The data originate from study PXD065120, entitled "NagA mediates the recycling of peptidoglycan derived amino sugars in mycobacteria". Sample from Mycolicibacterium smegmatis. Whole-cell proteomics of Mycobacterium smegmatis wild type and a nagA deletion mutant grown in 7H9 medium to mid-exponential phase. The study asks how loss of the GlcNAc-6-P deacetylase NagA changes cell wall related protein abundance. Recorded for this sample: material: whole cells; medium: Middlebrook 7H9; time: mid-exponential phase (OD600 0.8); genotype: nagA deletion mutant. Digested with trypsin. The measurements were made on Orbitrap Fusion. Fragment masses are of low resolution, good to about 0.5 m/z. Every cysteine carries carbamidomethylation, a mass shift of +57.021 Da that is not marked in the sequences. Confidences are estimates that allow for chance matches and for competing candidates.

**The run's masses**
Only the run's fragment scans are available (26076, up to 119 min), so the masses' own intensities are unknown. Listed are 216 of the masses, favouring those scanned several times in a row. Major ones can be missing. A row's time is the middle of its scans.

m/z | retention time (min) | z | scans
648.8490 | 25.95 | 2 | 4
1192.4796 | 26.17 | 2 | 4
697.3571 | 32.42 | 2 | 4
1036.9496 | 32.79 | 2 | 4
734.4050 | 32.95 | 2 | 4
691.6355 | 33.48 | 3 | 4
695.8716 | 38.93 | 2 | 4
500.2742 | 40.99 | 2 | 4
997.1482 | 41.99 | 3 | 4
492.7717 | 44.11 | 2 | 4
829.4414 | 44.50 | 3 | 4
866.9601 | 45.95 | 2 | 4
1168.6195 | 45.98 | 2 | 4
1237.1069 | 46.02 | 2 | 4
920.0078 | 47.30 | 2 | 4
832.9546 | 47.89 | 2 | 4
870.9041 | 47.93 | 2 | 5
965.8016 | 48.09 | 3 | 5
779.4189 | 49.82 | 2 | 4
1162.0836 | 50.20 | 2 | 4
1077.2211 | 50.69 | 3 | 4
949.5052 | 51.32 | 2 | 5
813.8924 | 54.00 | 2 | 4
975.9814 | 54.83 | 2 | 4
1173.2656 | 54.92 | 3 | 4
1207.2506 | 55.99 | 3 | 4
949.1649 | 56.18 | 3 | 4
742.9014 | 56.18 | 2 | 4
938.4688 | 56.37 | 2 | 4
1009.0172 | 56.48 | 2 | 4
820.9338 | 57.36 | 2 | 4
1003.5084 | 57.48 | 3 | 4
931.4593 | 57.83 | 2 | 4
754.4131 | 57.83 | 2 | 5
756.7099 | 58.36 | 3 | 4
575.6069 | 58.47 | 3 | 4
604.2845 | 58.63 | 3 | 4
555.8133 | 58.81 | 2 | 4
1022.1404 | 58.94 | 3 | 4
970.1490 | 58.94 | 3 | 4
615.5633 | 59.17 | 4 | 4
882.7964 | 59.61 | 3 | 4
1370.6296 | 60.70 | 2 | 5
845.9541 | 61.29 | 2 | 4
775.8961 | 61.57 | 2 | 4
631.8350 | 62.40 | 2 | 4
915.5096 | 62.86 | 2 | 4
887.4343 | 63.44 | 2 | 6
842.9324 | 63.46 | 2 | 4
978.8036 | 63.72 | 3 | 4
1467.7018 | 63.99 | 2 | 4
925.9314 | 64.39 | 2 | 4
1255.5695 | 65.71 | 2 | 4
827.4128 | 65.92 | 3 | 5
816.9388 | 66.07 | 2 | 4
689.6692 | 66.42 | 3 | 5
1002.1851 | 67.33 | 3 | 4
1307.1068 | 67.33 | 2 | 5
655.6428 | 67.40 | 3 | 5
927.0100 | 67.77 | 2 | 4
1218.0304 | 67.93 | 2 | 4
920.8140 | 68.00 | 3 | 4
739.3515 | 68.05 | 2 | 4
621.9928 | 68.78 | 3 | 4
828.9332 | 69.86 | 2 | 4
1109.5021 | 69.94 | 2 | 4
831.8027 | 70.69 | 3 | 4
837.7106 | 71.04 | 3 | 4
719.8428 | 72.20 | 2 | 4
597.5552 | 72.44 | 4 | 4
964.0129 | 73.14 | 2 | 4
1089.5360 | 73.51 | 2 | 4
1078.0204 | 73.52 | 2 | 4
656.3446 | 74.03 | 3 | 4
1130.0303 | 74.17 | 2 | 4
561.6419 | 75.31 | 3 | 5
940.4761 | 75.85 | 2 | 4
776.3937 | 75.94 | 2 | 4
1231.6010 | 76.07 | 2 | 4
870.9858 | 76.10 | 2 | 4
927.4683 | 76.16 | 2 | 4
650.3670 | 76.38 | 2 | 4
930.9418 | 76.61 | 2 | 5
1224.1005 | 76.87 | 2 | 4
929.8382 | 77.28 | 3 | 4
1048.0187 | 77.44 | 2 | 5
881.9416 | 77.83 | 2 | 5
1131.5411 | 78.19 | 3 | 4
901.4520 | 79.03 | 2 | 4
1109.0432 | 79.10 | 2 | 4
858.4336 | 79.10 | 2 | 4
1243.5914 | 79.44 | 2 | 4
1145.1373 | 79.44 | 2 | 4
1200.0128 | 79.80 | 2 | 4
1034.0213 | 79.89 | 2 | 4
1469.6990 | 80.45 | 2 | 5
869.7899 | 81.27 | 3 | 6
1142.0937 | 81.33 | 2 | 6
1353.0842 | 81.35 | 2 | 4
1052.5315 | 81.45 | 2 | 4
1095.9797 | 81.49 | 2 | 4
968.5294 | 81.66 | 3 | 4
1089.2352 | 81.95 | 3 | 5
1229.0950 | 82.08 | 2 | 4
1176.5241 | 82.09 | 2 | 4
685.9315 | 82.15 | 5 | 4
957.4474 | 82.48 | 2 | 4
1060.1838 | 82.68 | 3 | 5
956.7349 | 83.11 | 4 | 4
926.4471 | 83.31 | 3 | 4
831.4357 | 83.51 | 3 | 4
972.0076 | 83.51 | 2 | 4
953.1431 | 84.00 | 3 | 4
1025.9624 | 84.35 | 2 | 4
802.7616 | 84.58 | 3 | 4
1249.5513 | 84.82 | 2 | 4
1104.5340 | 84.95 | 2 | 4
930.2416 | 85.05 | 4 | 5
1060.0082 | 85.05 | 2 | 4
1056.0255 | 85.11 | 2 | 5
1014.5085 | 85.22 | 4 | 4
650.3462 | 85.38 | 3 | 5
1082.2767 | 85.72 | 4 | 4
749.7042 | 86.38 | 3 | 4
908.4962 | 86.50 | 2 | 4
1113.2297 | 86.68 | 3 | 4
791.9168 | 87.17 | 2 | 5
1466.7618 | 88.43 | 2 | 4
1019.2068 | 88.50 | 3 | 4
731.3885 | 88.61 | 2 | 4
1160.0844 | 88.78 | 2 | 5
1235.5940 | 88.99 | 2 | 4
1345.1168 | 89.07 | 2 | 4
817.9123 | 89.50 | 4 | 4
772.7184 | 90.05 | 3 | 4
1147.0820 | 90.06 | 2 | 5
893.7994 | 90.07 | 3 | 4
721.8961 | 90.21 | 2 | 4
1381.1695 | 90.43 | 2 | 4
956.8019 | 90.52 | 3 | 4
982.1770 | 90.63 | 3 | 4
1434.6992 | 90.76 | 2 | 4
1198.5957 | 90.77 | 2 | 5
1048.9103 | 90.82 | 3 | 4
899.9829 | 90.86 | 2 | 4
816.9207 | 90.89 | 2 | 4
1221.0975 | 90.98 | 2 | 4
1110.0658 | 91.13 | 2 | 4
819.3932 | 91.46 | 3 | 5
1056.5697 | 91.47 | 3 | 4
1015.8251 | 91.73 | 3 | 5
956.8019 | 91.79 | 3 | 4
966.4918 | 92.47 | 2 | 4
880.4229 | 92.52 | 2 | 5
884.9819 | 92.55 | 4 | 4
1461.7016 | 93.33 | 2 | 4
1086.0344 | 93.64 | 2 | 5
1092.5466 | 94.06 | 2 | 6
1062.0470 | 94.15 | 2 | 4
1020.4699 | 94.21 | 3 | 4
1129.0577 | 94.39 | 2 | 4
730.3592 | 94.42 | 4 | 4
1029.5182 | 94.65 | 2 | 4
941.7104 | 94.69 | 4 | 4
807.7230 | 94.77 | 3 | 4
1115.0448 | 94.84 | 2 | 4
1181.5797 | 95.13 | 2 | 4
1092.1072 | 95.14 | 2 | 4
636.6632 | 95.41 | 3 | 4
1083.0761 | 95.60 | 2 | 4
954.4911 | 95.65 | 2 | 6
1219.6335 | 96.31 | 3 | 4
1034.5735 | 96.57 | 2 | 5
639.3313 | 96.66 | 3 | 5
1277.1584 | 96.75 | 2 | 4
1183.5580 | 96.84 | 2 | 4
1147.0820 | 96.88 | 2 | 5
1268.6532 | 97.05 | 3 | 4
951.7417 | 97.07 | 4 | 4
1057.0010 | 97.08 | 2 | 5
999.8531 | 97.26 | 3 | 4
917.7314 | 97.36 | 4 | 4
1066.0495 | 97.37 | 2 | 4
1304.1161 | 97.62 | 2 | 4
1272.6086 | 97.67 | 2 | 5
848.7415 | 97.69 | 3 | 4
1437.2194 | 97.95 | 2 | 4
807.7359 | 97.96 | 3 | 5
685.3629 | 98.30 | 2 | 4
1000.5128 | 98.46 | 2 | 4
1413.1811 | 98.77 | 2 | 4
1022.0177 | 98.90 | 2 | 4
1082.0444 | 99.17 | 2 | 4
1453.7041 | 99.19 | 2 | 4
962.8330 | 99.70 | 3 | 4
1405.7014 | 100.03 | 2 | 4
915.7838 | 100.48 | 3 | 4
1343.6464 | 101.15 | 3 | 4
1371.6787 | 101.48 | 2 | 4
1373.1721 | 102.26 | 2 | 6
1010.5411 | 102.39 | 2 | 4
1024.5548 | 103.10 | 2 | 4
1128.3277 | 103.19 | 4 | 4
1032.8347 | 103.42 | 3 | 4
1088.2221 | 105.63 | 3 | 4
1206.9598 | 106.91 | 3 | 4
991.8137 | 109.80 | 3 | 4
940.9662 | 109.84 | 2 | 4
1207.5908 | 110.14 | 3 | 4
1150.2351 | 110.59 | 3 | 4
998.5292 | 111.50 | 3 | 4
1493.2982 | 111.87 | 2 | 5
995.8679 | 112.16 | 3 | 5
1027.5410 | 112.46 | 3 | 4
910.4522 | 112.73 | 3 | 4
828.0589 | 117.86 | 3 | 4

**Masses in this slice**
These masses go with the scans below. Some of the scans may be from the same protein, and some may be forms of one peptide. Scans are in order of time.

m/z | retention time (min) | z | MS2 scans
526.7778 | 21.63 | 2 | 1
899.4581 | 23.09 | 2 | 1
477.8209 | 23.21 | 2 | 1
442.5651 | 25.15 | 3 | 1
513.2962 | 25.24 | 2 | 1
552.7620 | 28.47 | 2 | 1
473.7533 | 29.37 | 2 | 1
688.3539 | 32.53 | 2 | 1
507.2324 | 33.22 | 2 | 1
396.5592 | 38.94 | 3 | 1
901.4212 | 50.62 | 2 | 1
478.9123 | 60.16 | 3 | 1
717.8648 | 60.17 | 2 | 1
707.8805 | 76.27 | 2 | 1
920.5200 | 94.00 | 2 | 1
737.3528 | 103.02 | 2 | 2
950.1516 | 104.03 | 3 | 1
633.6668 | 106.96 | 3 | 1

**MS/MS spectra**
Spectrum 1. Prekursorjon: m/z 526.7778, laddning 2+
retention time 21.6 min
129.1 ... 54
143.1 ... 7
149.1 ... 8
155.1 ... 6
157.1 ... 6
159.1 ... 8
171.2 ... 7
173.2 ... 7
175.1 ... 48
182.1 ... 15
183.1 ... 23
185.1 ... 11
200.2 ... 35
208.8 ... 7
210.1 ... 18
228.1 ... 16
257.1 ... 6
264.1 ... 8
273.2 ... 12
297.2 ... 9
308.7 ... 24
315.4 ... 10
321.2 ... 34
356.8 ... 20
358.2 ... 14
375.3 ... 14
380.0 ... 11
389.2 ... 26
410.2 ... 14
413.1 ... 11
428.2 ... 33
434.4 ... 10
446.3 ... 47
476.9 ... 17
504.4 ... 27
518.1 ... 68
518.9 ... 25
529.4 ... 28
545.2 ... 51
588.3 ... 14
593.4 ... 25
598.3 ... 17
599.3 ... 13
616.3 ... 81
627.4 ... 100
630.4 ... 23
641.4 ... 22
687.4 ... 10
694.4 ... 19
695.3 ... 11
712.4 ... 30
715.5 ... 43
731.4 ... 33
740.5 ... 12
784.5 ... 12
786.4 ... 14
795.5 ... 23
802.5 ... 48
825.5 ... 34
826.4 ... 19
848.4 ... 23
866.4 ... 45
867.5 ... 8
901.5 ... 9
Sequence: QVLAHDVDR
Reliability: 99%
Protein: Trehalose-6-phosphate synthase (otsA, A0R4M9)
Ions assigned: 175.1 (y1); 389.2 (y3); 504.4 (y4); 641.4 (y5); 321.2 (y5²⁺); 712.4 (y6); 356.8 (y6²⁺); 825.5 (y7); 228.1 (b2); 157.1 (y1-H2O); 210.1 (b2-H2O); 200.2 (a2); 518.1 (parent-H2O²⁺); 826.4 (y7 M+1)

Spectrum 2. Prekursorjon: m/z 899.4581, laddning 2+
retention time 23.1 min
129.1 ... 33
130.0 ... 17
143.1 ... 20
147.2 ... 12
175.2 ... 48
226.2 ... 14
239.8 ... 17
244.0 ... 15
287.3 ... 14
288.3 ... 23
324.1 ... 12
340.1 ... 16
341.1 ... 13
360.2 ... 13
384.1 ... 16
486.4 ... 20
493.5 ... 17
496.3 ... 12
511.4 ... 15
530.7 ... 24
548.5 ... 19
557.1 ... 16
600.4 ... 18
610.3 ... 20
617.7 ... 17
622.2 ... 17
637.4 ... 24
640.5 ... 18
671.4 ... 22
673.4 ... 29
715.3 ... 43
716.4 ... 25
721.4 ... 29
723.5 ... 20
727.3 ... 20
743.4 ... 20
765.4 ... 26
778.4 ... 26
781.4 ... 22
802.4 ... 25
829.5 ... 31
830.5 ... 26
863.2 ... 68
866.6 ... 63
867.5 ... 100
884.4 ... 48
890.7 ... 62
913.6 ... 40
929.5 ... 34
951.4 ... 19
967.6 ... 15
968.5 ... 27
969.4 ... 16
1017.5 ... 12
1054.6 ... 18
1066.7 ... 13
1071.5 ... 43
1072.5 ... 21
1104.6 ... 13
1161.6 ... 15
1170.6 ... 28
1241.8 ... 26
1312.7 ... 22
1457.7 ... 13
Sequence: DKIEAAVNQNPEEGKR
Reliability: 98%
Protein: Trehalose-6-phosphate synthase (otsA, A0R4M9)
Ions assigned: 175.2 (y1); 360.2 (y3); 715.3 (y6); 829.5 (y7); 1071.5 (y9); 1170.6 (y10); 1241.8 (y11); 1312.7 (y12); 721.4 (y13²⁺); 244.0 (b2); 486.4 (b4); 727.3 (b7); 1054.6 (y9-NH3); 226.2 (b2-H2O); 340.1 (b3-NH3); 610.3 (b6-H2O); 951.4 (b9-H2O); 600.4 (a6 or y5-H2O); 890.7 (parent-H2O²⁺); 716.4 (y6 M+1); 1072.5 (y9 M+1)

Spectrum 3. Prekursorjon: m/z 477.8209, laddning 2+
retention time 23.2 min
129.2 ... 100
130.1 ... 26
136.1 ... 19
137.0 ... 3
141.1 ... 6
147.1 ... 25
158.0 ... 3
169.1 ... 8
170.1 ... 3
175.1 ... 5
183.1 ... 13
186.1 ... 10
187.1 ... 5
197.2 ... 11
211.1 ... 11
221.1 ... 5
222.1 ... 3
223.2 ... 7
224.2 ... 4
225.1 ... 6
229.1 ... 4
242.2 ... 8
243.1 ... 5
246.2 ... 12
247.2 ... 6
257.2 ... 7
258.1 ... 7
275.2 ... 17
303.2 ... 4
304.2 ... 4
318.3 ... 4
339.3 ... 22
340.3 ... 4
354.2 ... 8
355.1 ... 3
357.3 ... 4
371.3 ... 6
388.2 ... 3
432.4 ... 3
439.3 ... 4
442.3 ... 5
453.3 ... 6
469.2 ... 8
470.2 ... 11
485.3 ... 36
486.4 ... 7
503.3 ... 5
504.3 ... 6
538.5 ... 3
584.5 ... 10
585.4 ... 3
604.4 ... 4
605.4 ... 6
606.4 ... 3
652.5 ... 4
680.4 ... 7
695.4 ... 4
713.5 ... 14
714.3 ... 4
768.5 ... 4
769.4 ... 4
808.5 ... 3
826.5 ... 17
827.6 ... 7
Sequence: KLEVPIKK
Reliability: 99%
Protein: Acetoacetyl-CoA synthase (MSMEG_6024, A0R511)
Ions assigned: 147.1 (y1); 275.2 (y2); 485.3 (y4); 584.5 (y5); 713.5 (y6); 826.5 (y7); 242.2 (b2); 470.2 (b4); 680.4 (b6); 129.2 (y1-H2O); 257.2 (y2-H2O); 695.4 (y6-H2O); 225.1 (b2-NH3); 354.2 (b3-NH3); 453.3 (b4-NH3); 442.3 (a4); 652.5 (a6); 486.4 (y4 M+1); 585.4 (y5 M+1); 714.3 (y6 M+1); 827.6 (y7 M+1)

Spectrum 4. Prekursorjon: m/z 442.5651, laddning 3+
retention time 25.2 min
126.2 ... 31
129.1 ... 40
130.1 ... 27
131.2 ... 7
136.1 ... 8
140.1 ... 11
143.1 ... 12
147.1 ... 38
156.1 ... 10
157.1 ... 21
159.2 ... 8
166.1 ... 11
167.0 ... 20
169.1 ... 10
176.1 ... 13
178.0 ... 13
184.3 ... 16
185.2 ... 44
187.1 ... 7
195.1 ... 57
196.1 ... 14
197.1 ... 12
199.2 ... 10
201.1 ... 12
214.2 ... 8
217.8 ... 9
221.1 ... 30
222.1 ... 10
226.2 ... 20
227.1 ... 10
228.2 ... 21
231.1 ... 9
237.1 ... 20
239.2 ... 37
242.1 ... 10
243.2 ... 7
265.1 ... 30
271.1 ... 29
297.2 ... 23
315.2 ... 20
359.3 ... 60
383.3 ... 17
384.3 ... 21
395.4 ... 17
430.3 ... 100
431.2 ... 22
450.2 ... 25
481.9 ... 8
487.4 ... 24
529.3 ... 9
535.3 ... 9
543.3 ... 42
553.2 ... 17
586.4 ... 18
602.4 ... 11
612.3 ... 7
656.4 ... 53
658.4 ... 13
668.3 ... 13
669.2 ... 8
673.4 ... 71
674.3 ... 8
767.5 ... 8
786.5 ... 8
Sequence: THDKADDIAALR
Reliability: 99%
Protein: Acetoacetyl-CoA synthase (MSMEG_6024, A0R511)
Ions assigned: 359.3 (y3); 430.3 (y4); 543.3 (y5); 658.4 (y6); 239.2 (b2); 553.2 (b5); 668.3 (b6); 221.1 (b2-H2O); 535.3 (b5-H2O or y10-H2O²⁺); 431.2 (y4 M+1)

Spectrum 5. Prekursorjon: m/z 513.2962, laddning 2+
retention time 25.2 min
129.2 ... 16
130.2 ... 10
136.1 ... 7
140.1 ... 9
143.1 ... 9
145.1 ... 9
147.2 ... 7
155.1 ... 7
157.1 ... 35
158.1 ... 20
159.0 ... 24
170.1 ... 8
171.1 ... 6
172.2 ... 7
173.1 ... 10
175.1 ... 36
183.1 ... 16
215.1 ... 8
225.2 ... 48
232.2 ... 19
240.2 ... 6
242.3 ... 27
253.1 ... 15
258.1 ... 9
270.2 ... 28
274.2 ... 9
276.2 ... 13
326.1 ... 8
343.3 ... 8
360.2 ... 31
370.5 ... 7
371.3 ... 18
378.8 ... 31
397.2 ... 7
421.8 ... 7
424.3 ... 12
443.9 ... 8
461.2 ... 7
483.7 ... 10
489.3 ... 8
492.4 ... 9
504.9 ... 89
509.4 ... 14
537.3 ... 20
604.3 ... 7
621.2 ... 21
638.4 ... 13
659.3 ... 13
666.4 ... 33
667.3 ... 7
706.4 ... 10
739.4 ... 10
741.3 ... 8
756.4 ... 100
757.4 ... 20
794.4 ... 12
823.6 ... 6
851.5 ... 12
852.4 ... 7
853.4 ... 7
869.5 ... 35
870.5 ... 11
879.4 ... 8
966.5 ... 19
Sequence: RIPGIEQGR
Reliability: 99%
Protein: OB-fold nucleic acid binding domain protein (MSMEG_2768, A0QW11)
Ions assigned: 175.1 (y1); 232.2 (y2); 360.2 (y3); 489.3 (y4); 659.3 (y6); 756.4 (y7); 378.8 (y7²⁺); 869.5 (y8); 270.2 (b2); 424.3 (b4); 537.3 (b5); 666.4 (b6); 794.4 (b7); 851.5 (b8); 157.1 (y1-H2O); 215.1 (y2-NH3); 343.3 (y3-NH3); 739.4 (y7-NH3); 253.1 (b2-NH3); 129.2 (a1); 242.3 (a2); 509.4 (a5); 638.4 (a6); 823.6 (a8); 667.3 (b6 M+1); 757.4 (y7 M+1); 870.5 (y8 M+1)

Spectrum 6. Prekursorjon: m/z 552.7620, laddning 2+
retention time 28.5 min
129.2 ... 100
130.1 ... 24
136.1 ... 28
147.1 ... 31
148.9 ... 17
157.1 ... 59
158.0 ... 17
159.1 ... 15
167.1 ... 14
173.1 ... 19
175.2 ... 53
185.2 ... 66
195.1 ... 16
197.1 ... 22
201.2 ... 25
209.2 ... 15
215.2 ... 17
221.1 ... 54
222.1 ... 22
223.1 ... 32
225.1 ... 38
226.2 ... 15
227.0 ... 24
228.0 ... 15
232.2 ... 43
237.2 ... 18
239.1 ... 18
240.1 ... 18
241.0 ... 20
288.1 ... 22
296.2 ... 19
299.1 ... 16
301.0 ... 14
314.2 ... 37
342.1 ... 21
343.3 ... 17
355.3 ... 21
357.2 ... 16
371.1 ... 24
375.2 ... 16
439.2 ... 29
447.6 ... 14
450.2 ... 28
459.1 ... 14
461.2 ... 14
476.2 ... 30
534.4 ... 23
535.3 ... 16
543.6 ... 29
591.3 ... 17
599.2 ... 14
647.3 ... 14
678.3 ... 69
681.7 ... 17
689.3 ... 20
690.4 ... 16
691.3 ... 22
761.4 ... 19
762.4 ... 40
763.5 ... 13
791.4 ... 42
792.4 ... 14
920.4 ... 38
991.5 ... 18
Sequence: LAELSDEDGR
Reliability: 99%
Protein: D-erythrulose kinase (derK, A0QXE4)
Ions assigned: 175.2 (y1); 232.2 (y2); 476.2 (y4); 591.3 (y5); 678.3 (y6); 791.4 (y7); 920.4 (y8); 991.5 (y9); 185.2 (b2); 314.2 (b3); 215.2 (y2-NH3); 167.1 (b2-H2O); 296.2 (b3-H2O); 157.1 (a2 or y1-H2O); 792.4 (y7 M+1)

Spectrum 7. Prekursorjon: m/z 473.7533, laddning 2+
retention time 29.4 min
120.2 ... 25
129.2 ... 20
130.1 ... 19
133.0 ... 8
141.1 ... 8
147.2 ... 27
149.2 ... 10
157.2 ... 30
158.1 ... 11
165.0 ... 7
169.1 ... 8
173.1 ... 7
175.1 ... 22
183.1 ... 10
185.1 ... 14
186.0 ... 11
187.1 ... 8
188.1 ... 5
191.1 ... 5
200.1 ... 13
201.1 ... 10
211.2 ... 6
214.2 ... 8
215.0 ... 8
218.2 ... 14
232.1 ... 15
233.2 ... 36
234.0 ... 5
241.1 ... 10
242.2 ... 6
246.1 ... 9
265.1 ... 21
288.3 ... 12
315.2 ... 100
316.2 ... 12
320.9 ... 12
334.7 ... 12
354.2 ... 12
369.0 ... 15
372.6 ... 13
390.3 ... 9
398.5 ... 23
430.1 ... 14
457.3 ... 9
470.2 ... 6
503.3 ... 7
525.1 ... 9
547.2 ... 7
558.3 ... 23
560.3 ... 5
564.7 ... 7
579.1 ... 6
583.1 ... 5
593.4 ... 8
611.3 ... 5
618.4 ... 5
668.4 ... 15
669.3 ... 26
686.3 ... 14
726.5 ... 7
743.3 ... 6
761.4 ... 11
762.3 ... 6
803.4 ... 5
Sequence: LFQGADPAK
Reliability: 99%
Protein: Acetoacetyl-CoA synthase (MSMEG_6024, A0R511)
Ions assigned: 147.2 (y1); 218.2 (y2); 315.2 (y3); 430.1 (y4); 558.3 (y6); 686.3 (y7); 129.2 (y1-H2O); 200.1 (y2-H2O); 669.3 (y7-NH3); 233.2 (a2); 120.2 (Imm-F)

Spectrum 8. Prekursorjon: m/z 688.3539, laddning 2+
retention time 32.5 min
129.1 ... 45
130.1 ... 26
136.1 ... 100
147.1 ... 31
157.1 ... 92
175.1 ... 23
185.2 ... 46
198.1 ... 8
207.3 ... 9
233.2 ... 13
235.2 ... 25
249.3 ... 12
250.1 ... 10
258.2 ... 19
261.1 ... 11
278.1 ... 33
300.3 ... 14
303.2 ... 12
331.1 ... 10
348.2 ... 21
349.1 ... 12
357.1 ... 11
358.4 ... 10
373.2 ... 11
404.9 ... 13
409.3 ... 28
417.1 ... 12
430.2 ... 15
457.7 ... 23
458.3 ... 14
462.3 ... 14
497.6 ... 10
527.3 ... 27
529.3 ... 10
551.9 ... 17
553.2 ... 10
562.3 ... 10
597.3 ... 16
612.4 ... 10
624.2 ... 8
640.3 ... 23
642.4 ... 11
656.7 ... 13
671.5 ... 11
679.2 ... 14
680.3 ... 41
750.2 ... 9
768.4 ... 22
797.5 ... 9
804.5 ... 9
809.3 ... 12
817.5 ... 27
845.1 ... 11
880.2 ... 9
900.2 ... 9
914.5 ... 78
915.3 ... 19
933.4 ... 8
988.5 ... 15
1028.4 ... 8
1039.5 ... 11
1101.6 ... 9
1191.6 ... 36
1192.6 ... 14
Sequence: AIYNPHYEIQK
Reliability: 99%
Protein: OB-fold nucleic acid binding domain protein (MSMEG_2768, A0QW11)
Ions assigned: 147.1 (y1); 680.3 (y5); 817.5 (y6); 409.3 (y6²⁺); 914.5 (y7); 1028.4 (y8); 1191.6 (y9); 185.2 (b2); 348.2 (b3); 462.3 (b4); 988.5 (b8); 1101.6 (b9); 129.1 (y1-H2O); 258.2 (y2-NH3); 157.1 (a2); 136.1 (Imm-Y); 915.3 (y7 M+1); 1192.6 (y9 M+1)

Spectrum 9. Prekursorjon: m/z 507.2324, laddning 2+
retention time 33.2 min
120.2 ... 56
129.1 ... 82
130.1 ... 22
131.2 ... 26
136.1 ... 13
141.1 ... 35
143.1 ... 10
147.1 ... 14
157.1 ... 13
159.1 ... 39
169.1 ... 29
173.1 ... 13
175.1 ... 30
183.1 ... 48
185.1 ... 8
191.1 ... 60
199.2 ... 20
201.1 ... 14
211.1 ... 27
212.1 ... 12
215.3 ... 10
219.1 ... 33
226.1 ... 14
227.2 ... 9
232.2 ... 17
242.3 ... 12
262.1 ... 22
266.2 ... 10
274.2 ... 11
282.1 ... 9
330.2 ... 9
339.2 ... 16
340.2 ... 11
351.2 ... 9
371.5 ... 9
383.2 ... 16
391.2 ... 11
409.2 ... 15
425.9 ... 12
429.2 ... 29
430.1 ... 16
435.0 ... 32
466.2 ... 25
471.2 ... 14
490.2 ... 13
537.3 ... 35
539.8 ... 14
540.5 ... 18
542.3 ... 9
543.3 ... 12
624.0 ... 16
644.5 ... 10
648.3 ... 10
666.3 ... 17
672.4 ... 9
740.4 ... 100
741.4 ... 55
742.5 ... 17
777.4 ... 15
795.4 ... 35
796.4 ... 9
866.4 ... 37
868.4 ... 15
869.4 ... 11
Sequence: FAEEAGFDK
Reliability: 99%
Protein: Uncharacterized protein (MSMEI_1229, I7F7Z3)
Ions assigned: 147.1 (y1); 262.1 (y2); 409.2 (y3); 466.2 (y4); 537.3 (y5); 666.3 (y6); 795.4 (y7); 866.4 (y8); 219.1 (b2); 129.1 (y1-H2O); 391.2 (y3-H2O); 777.4 (y7-H2O); 201.1 (b2-H2O); 330.2 (b3-H2O); 191.1 (a2); 796.4 (y7 M+1)

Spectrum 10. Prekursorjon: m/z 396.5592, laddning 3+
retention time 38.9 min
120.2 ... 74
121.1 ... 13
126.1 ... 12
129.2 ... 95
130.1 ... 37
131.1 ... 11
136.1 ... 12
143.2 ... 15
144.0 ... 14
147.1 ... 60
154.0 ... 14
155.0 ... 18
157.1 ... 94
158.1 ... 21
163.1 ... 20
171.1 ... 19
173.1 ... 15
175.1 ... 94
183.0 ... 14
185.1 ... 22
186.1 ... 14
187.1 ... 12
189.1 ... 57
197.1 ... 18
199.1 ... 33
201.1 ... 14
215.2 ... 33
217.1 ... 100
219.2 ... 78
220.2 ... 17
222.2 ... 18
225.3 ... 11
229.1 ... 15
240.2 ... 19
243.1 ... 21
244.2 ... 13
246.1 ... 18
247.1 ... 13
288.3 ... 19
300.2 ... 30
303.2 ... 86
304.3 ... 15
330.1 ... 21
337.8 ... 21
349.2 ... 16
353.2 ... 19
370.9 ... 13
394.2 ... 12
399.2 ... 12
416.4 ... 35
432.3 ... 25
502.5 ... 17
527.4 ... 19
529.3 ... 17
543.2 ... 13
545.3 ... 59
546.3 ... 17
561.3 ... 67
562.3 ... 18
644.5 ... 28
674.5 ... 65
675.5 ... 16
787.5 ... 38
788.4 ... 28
Sequence: ALSELLEEKR
Reliability: 99%
Protein: Trehalose-6-phosphate synthase (otsA, A0R4M9)
Ions assigned: 175.1 (y1); 303.2 (y2); 432.3 (y3); 561.3 (y4); 674.5 (y5); 337.8 (y5²⁺); 787.5 (y6); 394.2 (y6²⁺); 502.5 (y8²⁺); 185.1 (b2); 157.1 (y1-H2O or a2); 562.3 (y4 M+1); 675.5 (y5 M+1)

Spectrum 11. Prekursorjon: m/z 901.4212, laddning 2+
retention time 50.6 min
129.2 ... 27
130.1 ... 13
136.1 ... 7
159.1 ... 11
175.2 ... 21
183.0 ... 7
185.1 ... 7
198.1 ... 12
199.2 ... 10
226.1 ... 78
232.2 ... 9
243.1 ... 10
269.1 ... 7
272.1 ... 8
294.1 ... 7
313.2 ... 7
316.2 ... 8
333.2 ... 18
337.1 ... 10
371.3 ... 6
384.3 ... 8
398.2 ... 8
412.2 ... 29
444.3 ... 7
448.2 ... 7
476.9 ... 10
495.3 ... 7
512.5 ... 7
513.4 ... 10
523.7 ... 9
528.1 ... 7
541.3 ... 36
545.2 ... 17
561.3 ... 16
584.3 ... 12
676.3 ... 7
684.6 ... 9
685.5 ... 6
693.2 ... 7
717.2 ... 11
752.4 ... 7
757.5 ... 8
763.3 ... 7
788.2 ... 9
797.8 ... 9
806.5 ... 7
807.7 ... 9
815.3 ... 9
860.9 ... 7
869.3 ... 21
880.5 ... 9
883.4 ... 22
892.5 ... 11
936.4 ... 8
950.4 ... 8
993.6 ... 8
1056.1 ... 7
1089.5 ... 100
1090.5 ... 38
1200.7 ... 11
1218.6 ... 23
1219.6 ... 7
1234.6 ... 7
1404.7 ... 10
Sequence: TAPQWEPTQSDIDSAR
Reliability: 99%
Protein: Acetoacetyl-CoA synthase (MSMEG_6024, A0R511)
Ions assigned: 175.2 (y1); 333.2 (y3); 448.2 (y4); 561.3 (y5); 676.3 (y6); 763.3 (y7); 1089.5 (y10); 545.2 (y10²⁺); 1218.6 (y11); 1404.7 (y12); 815.3 (y14²⁺); 398.2 (b4); 584.3 (b5); 316.2 (y3-NH3); 806.5 (y14-H2O²⁺); 883.4 (a8); 892.5 (parent-H2O²⁺); 159.1 (Imm-W); 1090.5 (y10 M+1); 1219.6 (y11 M+1)

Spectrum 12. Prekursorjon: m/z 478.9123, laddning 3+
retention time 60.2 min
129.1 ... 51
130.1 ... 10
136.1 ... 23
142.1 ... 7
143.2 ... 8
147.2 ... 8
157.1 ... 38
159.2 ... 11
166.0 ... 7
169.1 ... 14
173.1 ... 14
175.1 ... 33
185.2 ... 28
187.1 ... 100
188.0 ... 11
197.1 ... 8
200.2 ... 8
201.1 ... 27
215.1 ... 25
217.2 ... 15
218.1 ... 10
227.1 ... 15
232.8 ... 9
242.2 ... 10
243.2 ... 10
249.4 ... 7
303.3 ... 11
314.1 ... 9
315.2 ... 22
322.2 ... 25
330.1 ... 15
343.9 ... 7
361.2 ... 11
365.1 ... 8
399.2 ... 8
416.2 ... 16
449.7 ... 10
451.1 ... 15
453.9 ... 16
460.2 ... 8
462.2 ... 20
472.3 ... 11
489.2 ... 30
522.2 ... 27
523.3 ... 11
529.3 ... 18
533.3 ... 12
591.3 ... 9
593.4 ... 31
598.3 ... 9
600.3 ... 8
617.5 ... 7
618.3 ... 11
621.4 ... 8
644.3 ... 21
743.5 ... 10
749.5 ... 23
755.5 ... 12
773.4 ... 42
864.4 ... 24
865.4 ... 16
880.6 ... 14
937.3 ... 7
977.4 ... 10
Sequence: DVDLKDGVAAEFR
Reliability: 99%
Protein: Uncharacterized protein (MSMEI_1229, I7F7Z3)
Ions assigned: 175.1 (y1); 322.2 (y2); 522.2 (y4); 593.4 (y5); 749.5 (y7); 864.4 (y8); 215.1 (b2); 330.1 (b3); 343.9 (b6²⁺); 743.5 (b7); 157.1 (y1-H2O); 197.1 (b2-H2O); 187.1 (a2); 523.3 (y4 M+1); 865.4 (y8 M+1)

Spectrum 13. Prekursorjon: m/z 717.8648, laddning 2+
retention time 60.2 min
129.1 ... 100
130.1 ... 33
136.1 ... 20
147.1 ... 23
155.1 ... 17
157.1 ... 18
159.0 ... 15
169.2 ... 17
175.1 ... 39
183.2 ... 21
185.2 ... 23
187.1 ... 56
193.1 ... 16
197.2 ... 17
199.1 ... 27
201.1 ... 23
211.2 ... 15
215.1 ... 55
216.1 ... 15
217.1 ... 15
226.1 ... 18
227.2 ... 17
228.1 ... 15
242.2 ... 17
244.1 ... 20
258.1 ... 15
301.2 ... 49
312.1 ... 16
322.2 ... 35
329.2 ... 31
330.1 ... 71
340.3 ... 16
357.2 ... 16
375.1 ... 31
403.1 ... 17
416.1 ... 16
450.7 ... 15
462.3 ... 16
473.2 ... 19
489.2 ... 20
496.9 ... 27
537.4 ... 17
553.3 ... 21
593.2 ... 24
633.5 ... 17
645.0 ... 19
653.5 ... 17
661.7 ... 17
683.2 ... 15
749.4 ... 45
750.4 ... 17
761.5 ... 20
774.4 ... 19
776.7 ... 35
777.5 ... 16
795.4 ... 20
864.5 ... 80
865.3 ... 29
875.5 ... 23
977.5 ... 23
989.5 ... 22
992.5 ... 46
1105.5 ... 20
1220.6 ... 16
Same neutral mass as scan 12, at another charge and at about the same time. Recurring here: that scan's b2, b3, y1, y2, y5, y7 and y8.
Sequence: DVDLKDGVAAEFR
Reliability: 99%
Protein: Uncharacterized protein (MSMEI_1229, I7F7Z3)
Ions assigned: 175.1 (y1); 322.2 (y2); 593.2 (y5); 749.4 (y7); 375.1 (y7²⁺); 864.5 (y8); 992.5 (y9); 496.9 (y9²⁺); 1105.5 (y10); 1220.6 (y11); 215.1 (b2); 330.1 (b3); 157.1 (y1-H2O); 197.2 (b2-H2O); 312.1 (b3-H2O); 553.3 (b5-H2O); 187.1 (a2); 750.4 (y7 M+1); 865.3 (y8 M+1)

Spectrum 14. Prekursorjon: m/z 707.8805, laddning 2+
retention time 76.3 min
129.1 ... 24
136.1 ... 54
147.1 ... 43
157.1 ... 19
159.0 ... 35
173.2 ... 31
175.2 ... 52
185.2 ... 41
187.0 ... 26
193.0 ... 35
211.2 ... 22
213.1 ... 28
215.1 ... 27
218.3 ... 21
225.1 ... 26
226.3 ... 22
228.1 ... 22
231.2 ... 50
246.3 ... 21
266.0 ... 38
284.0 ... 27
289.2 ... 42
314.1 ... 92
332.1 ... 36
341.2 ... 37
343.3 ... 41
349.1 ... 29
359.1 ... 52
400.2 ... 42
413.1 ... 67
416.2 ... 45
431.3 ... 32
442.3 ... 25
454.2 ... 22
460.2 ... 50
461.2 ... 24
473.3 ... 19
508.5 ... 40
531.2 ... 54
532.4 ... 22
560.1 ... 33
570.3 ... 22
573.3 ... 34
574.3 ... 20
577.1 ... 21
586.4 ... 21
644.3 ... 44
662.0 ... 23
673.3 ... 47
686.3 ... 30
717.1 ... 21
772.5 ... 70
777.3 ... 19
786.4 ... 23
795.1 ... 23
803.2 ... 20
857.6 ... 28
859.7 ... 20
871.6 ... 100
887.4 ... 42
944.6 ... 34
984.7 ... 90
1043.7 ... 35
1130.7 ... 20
Sequence: DDTVLVQLATPSR
Reliability: 99%
Protein: Trehalose-6-phosphate synthase (otsA, A0R4M9)
Ions assigned: 175.2 (y1); 359.1 (y3); 460.2 (y4); 531.2 (y5); 644.3 (y6); 772.5 (y7); 871.6 (y8); 984.7 (y9); 231.2 (b2); 332.1 (b3); 431.3 (b4); 157.1 (y1-H2O); 442.3 (y4-H2O); 213.1 (b2-H2O); 314.1 (b3-H2O); 413.1 (b4-H2O)

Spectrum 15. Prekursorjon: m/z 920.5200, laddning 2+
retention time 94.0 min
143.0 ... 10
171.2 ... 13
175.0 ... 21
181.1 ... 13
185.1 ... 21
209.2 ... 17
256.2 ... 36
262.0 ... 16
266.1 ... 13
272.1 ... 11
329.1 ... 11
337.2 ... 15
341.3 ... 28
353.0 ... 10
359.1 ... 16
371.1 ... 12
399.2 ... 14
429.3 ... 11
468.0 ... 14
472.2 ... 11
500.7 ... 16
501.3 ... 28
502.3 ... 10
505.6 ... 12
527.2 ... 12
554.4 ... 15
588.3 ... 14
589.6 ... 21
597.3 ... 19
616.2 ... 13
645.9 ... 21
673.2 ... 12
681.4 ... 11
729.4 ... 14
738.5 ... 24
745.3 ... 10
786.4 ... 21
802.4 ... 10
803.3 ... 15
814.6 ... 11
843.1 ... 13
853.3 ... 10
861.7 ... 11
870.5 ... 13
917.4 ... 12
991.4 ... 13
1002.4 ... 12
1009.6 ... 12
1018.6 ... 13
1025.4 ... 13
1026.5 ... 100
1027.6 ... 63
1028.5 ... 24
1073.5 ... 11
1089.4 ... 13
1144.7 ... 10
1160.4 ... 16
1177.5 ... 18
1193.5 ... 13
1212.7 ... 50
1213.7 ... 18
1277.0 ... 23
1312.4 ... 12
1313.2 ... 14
Sequence: VVGITGSSLPPSSALWLR
Reliability: 90%
Protein: Acetoacetyl-CoA synthase (MSMEG_6024, A0R511)
Ions assigned: 175.0 (y1); 745.3 (y6); 1026.5 (y9); 256.2 (b3); 527.2 (b6); 181.1 (b2-H2O); 171.2 (a2); 341.3 (a4); 673.2 (a8); 1027.6 (y9 M+1)

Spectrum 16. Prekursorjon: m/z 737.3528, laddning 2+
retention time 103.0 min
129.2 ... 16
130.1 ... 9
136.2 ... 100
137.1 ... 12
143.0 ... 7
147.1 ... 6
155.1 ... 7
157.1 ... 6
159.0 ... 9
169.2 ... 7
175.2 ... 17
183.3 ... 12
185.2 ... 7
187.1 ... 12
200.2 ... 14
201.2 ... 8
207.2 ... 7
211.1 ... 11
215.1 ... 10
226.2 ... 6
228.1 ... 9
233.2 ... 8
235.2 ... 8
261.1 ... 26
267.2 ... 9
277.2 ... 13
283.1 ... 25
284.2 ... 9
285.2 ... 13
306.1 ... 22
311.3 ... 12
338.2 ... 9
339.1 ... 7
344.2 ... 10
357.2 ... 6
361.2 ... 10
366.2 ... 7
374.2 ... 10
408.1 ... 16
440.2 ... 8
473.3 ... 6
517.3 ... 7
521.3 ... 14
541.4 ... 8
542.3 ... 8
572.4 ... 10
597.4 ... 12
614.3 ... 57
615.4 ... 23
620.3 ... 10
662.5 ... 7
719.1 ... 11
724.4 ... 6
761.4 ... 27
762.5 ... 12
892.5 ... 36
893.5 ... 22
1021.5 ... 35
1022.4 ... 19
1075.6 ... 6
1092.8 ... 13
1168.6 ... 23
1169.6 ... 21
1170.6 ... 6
Sequence: AAYFEMFPGVWR
Reliability: 99%
Protein: Acetoacetyl-CoA synthase (MSMEG_6024, A0R511)
Ions assigned: 175.2 (y1); 361.2 (y2); 517.3 (y4); 614.3 (y5); 761.4 (y6); 892.5 (y7); 1021.5 (y8); 1168.6 (y9); 143.0 (b2); 306.1 (b3); 157.1 (y1-H2O); 344.2 (y2-NH3); 597.4 (y5-NH3); 136.2 (Imm-Y); 159.0 (Imm-W); 615.4 (y5 M+1); 762.5 (y6 M+1); 893.5 (y7 M+1); 1022.4 (y8 M+1); 1169.6 (y9 M+1)

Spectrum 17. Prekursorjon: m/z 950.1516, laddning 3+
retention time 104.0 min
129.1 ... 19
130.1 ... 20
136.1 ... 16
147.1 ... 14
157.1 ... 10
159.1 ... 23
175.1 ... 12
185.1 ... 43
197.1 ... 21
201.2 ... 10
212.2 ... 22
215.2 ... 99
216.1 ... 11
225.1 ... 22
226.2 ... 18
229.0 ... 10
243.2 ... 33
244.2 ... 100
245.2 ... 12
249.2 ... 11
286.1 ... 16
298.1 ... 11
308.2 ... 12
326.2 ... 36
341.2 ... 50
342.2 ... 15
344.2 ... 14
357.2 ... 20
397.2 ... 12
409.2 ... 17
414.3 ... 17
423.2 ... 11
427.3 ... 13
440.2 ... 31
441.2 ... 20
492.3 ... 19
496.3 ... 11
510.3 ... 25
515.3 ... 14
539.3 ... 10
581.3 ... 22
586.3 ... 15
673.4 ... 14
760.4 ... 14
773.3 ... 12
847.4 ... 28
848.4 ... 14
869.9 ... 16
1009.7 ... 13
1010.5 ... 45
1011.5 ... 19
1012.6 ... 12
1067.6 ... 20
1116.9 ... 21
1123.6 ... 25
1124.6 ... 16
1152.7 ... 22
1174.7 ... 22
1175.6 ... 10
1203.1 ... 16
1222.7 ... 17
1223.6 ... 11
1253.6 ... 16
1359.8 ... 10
Sequence: ELTTTAVDFDHPLWVLYSSGTTGLPK
Reliability: 99%
Protein: Acetoacetyl-CoA synthase (MSMEG_6024, A0R511)
Ions assigned: 147.1 (y1); 244.2 (y2); 357.2 (y3); 414.3 (y4); 515.3 (y5); 673.4 (y7); 760.4 (y8); 847.4 (y9); 1010.5 (y10); 1123.6 (y11); 1222.7 (y12); 586.3 (y16³⁺); 1009.7 (y18²⁺); 1203.1 (y22²⁺); 1253.6 (y23²⁺); 243.2 (b2); 344.2 (b3); 129.1 (y1-H2O); 130.1 (y1-NH3); 397.2 (y4-NH3); 225.1 (b2-H2O); 326.2 (b3-H2O); 215.2 (a2); 1116.9 (y20²⁺ or b20²⁺); 136.1 (Imm-Y); 159.1 (Imm-W); 848.4 (y9 M+1); 1011.5 (y10 M+1); 1124.6 (y11 M+1); 1223.6 (y12 M+1)

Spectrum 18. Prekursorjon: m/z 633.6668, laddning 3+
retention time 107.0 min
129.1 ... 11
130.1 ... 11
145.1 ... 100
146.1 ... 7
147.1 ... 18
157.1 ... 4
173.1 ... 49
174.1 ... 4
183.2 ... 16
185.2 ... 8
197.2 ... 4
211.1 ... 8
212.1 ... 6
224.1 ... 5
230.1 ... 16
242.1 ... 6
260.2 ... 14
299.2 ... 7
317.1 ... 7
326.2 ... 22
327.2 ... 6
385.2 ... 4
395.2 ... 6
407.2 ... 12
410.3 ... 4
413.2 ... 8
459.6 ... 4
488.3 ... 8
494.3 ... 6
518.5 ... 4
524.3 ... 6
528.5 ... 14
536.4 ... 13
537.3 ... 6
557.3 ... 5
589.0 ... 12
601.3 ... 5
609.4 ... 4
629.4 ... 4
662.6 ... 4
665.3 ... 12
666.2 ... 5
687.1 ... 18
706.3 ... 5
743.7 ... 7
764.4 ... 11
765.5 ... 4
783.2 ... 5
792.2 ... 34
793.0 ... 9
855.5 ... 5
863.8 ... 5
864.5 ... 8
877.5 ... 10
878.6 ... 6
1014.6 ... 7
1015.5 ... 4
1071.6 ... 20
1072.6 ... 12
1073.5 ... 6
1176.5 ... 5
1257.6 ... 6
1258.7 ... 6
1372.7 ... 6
Sequence: TAGSPLDSVGHLVEEFLK
Reliability: 99%
Protein: Uncharacterized protein (MSMEI_1229, I7F7Z3)
Ions assigned: 147.1 (y1); 260.2 (y2); 407.2 (y3); 665.3 (y5); 764.4 (y6); 877.5 (y7); 1014.6 (y8); 1071.6 (y9); 1257.6 (y11); 629.4 (y11²⁺); 1372.7 (y12); 687.1 (y12²⁺); 792.2 (y14²⁺); 528.5 (y14³⁺); 173.1 (b2); 230.1 (b3); 317.1 (b4); 129.1 (y1-H2O); 242.1 (y2-H2O); 299.2 (b4-H2O); 145.1 (a2); 536.4 (y4 or y9²⁺); 666.2 (y5 M+1); 765.5 (y6 M+1); 878.6 (y7 M+1); 1015.5 (y8 M+1); 1072.6 (y9 M+1)

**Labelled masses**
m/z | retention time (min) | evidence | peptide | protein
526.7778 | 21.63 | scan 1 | QVLAHDVDR | otsA
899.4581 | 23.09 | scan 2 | DKIEAAVNQNPEEGKR | otsA
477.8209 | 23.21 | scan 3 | KLEVPIKK | Acetoacetyl-CoA synthase (A0R511)
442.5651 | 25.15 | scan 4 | THDKADDIAALR | Acetoacetyl-CoA synthase (A0R511)
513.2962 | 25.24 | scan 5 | RIPGIEQGR | OB-fold nucleic acid binding domain protein (A0QW11)
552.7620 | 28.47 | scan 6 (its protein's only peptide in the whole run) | LAELSDEDGR | derK (rests on one peptide)
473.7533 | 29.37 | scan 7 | LFQGADPAK | Acetoacetyl-CoA synthase (A0R511)
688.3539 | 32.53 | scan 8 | AIYNPHYEIQK | OB-fold nucleic acid binding domain protein (A0QW11)
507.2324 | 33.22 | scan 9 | FAEEAGFDK | Uncharacterized protein (I7F7Z3)
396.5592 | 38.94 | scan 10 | ALSELLEEKR | otsA
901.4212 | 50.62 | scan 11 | TAPQWEPTQSDIDSAR | Acetoacetyl-CoA synthase (A0R511)
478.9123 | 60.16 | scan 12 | DVDLKDGVAAEFR | Uncharacterized protein (I7F7Z3)
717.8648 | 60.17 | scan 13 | DVDLKDGVAAEFR | Uncharacterized protein (I7F7Z3)
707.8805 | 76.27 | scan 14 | DDTVLVQLATPSR | otsA
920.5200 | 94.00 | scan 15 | VVGITGSSLPPSSALWLR | Acetoacetyl-CoA synthase (A0R511)
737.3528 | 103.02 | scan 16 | AAYFEMFPGVWR | Acetoacetyl-CoA synthase (A0R511)
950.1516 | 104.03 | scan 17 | ELTTTAVDFDHPLWVLYSSGTTGLPK | Acetoacetyl-CoA synthase (A0R511)
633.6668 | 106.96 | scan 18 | TAGSPLDSVGHLVEEFLK | Uncharacterized protein (I7F7Z3)

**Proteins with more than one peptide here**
- Scans 1, 2, 10 and 14: 4 peptides of Trehalose-6-phosphate synthase (otsA, A0R4M9). These scans cover residues 303-312, 316-328, 437-452 and 460-468 of its 503 residues.
- Scans 3, 4, 7, 11, 15, 16 and 17: 7 peptides of Acetoacetyl-CoA synthase (MSMEG_6024, A0R511). These scans cover residues 2-17, 200-211, 246-271, 379-396, 482-493 and 606-622 of its 644 residues.
- Scans 5 and 8: 2 peptides of OB-fold nucleic acid binding domain protein (MSMEG_2768, A0QW11). These scans cover residues 88-96 and 113-123 of its 123 residues.
- Scans 9, 12, 13 and 18: 3 peptides of Uncharacterized protein (MSMEI_1229, I7F7Z3). These scans cover residues 231-239, 265-277 and 491-508 of its 512 residues.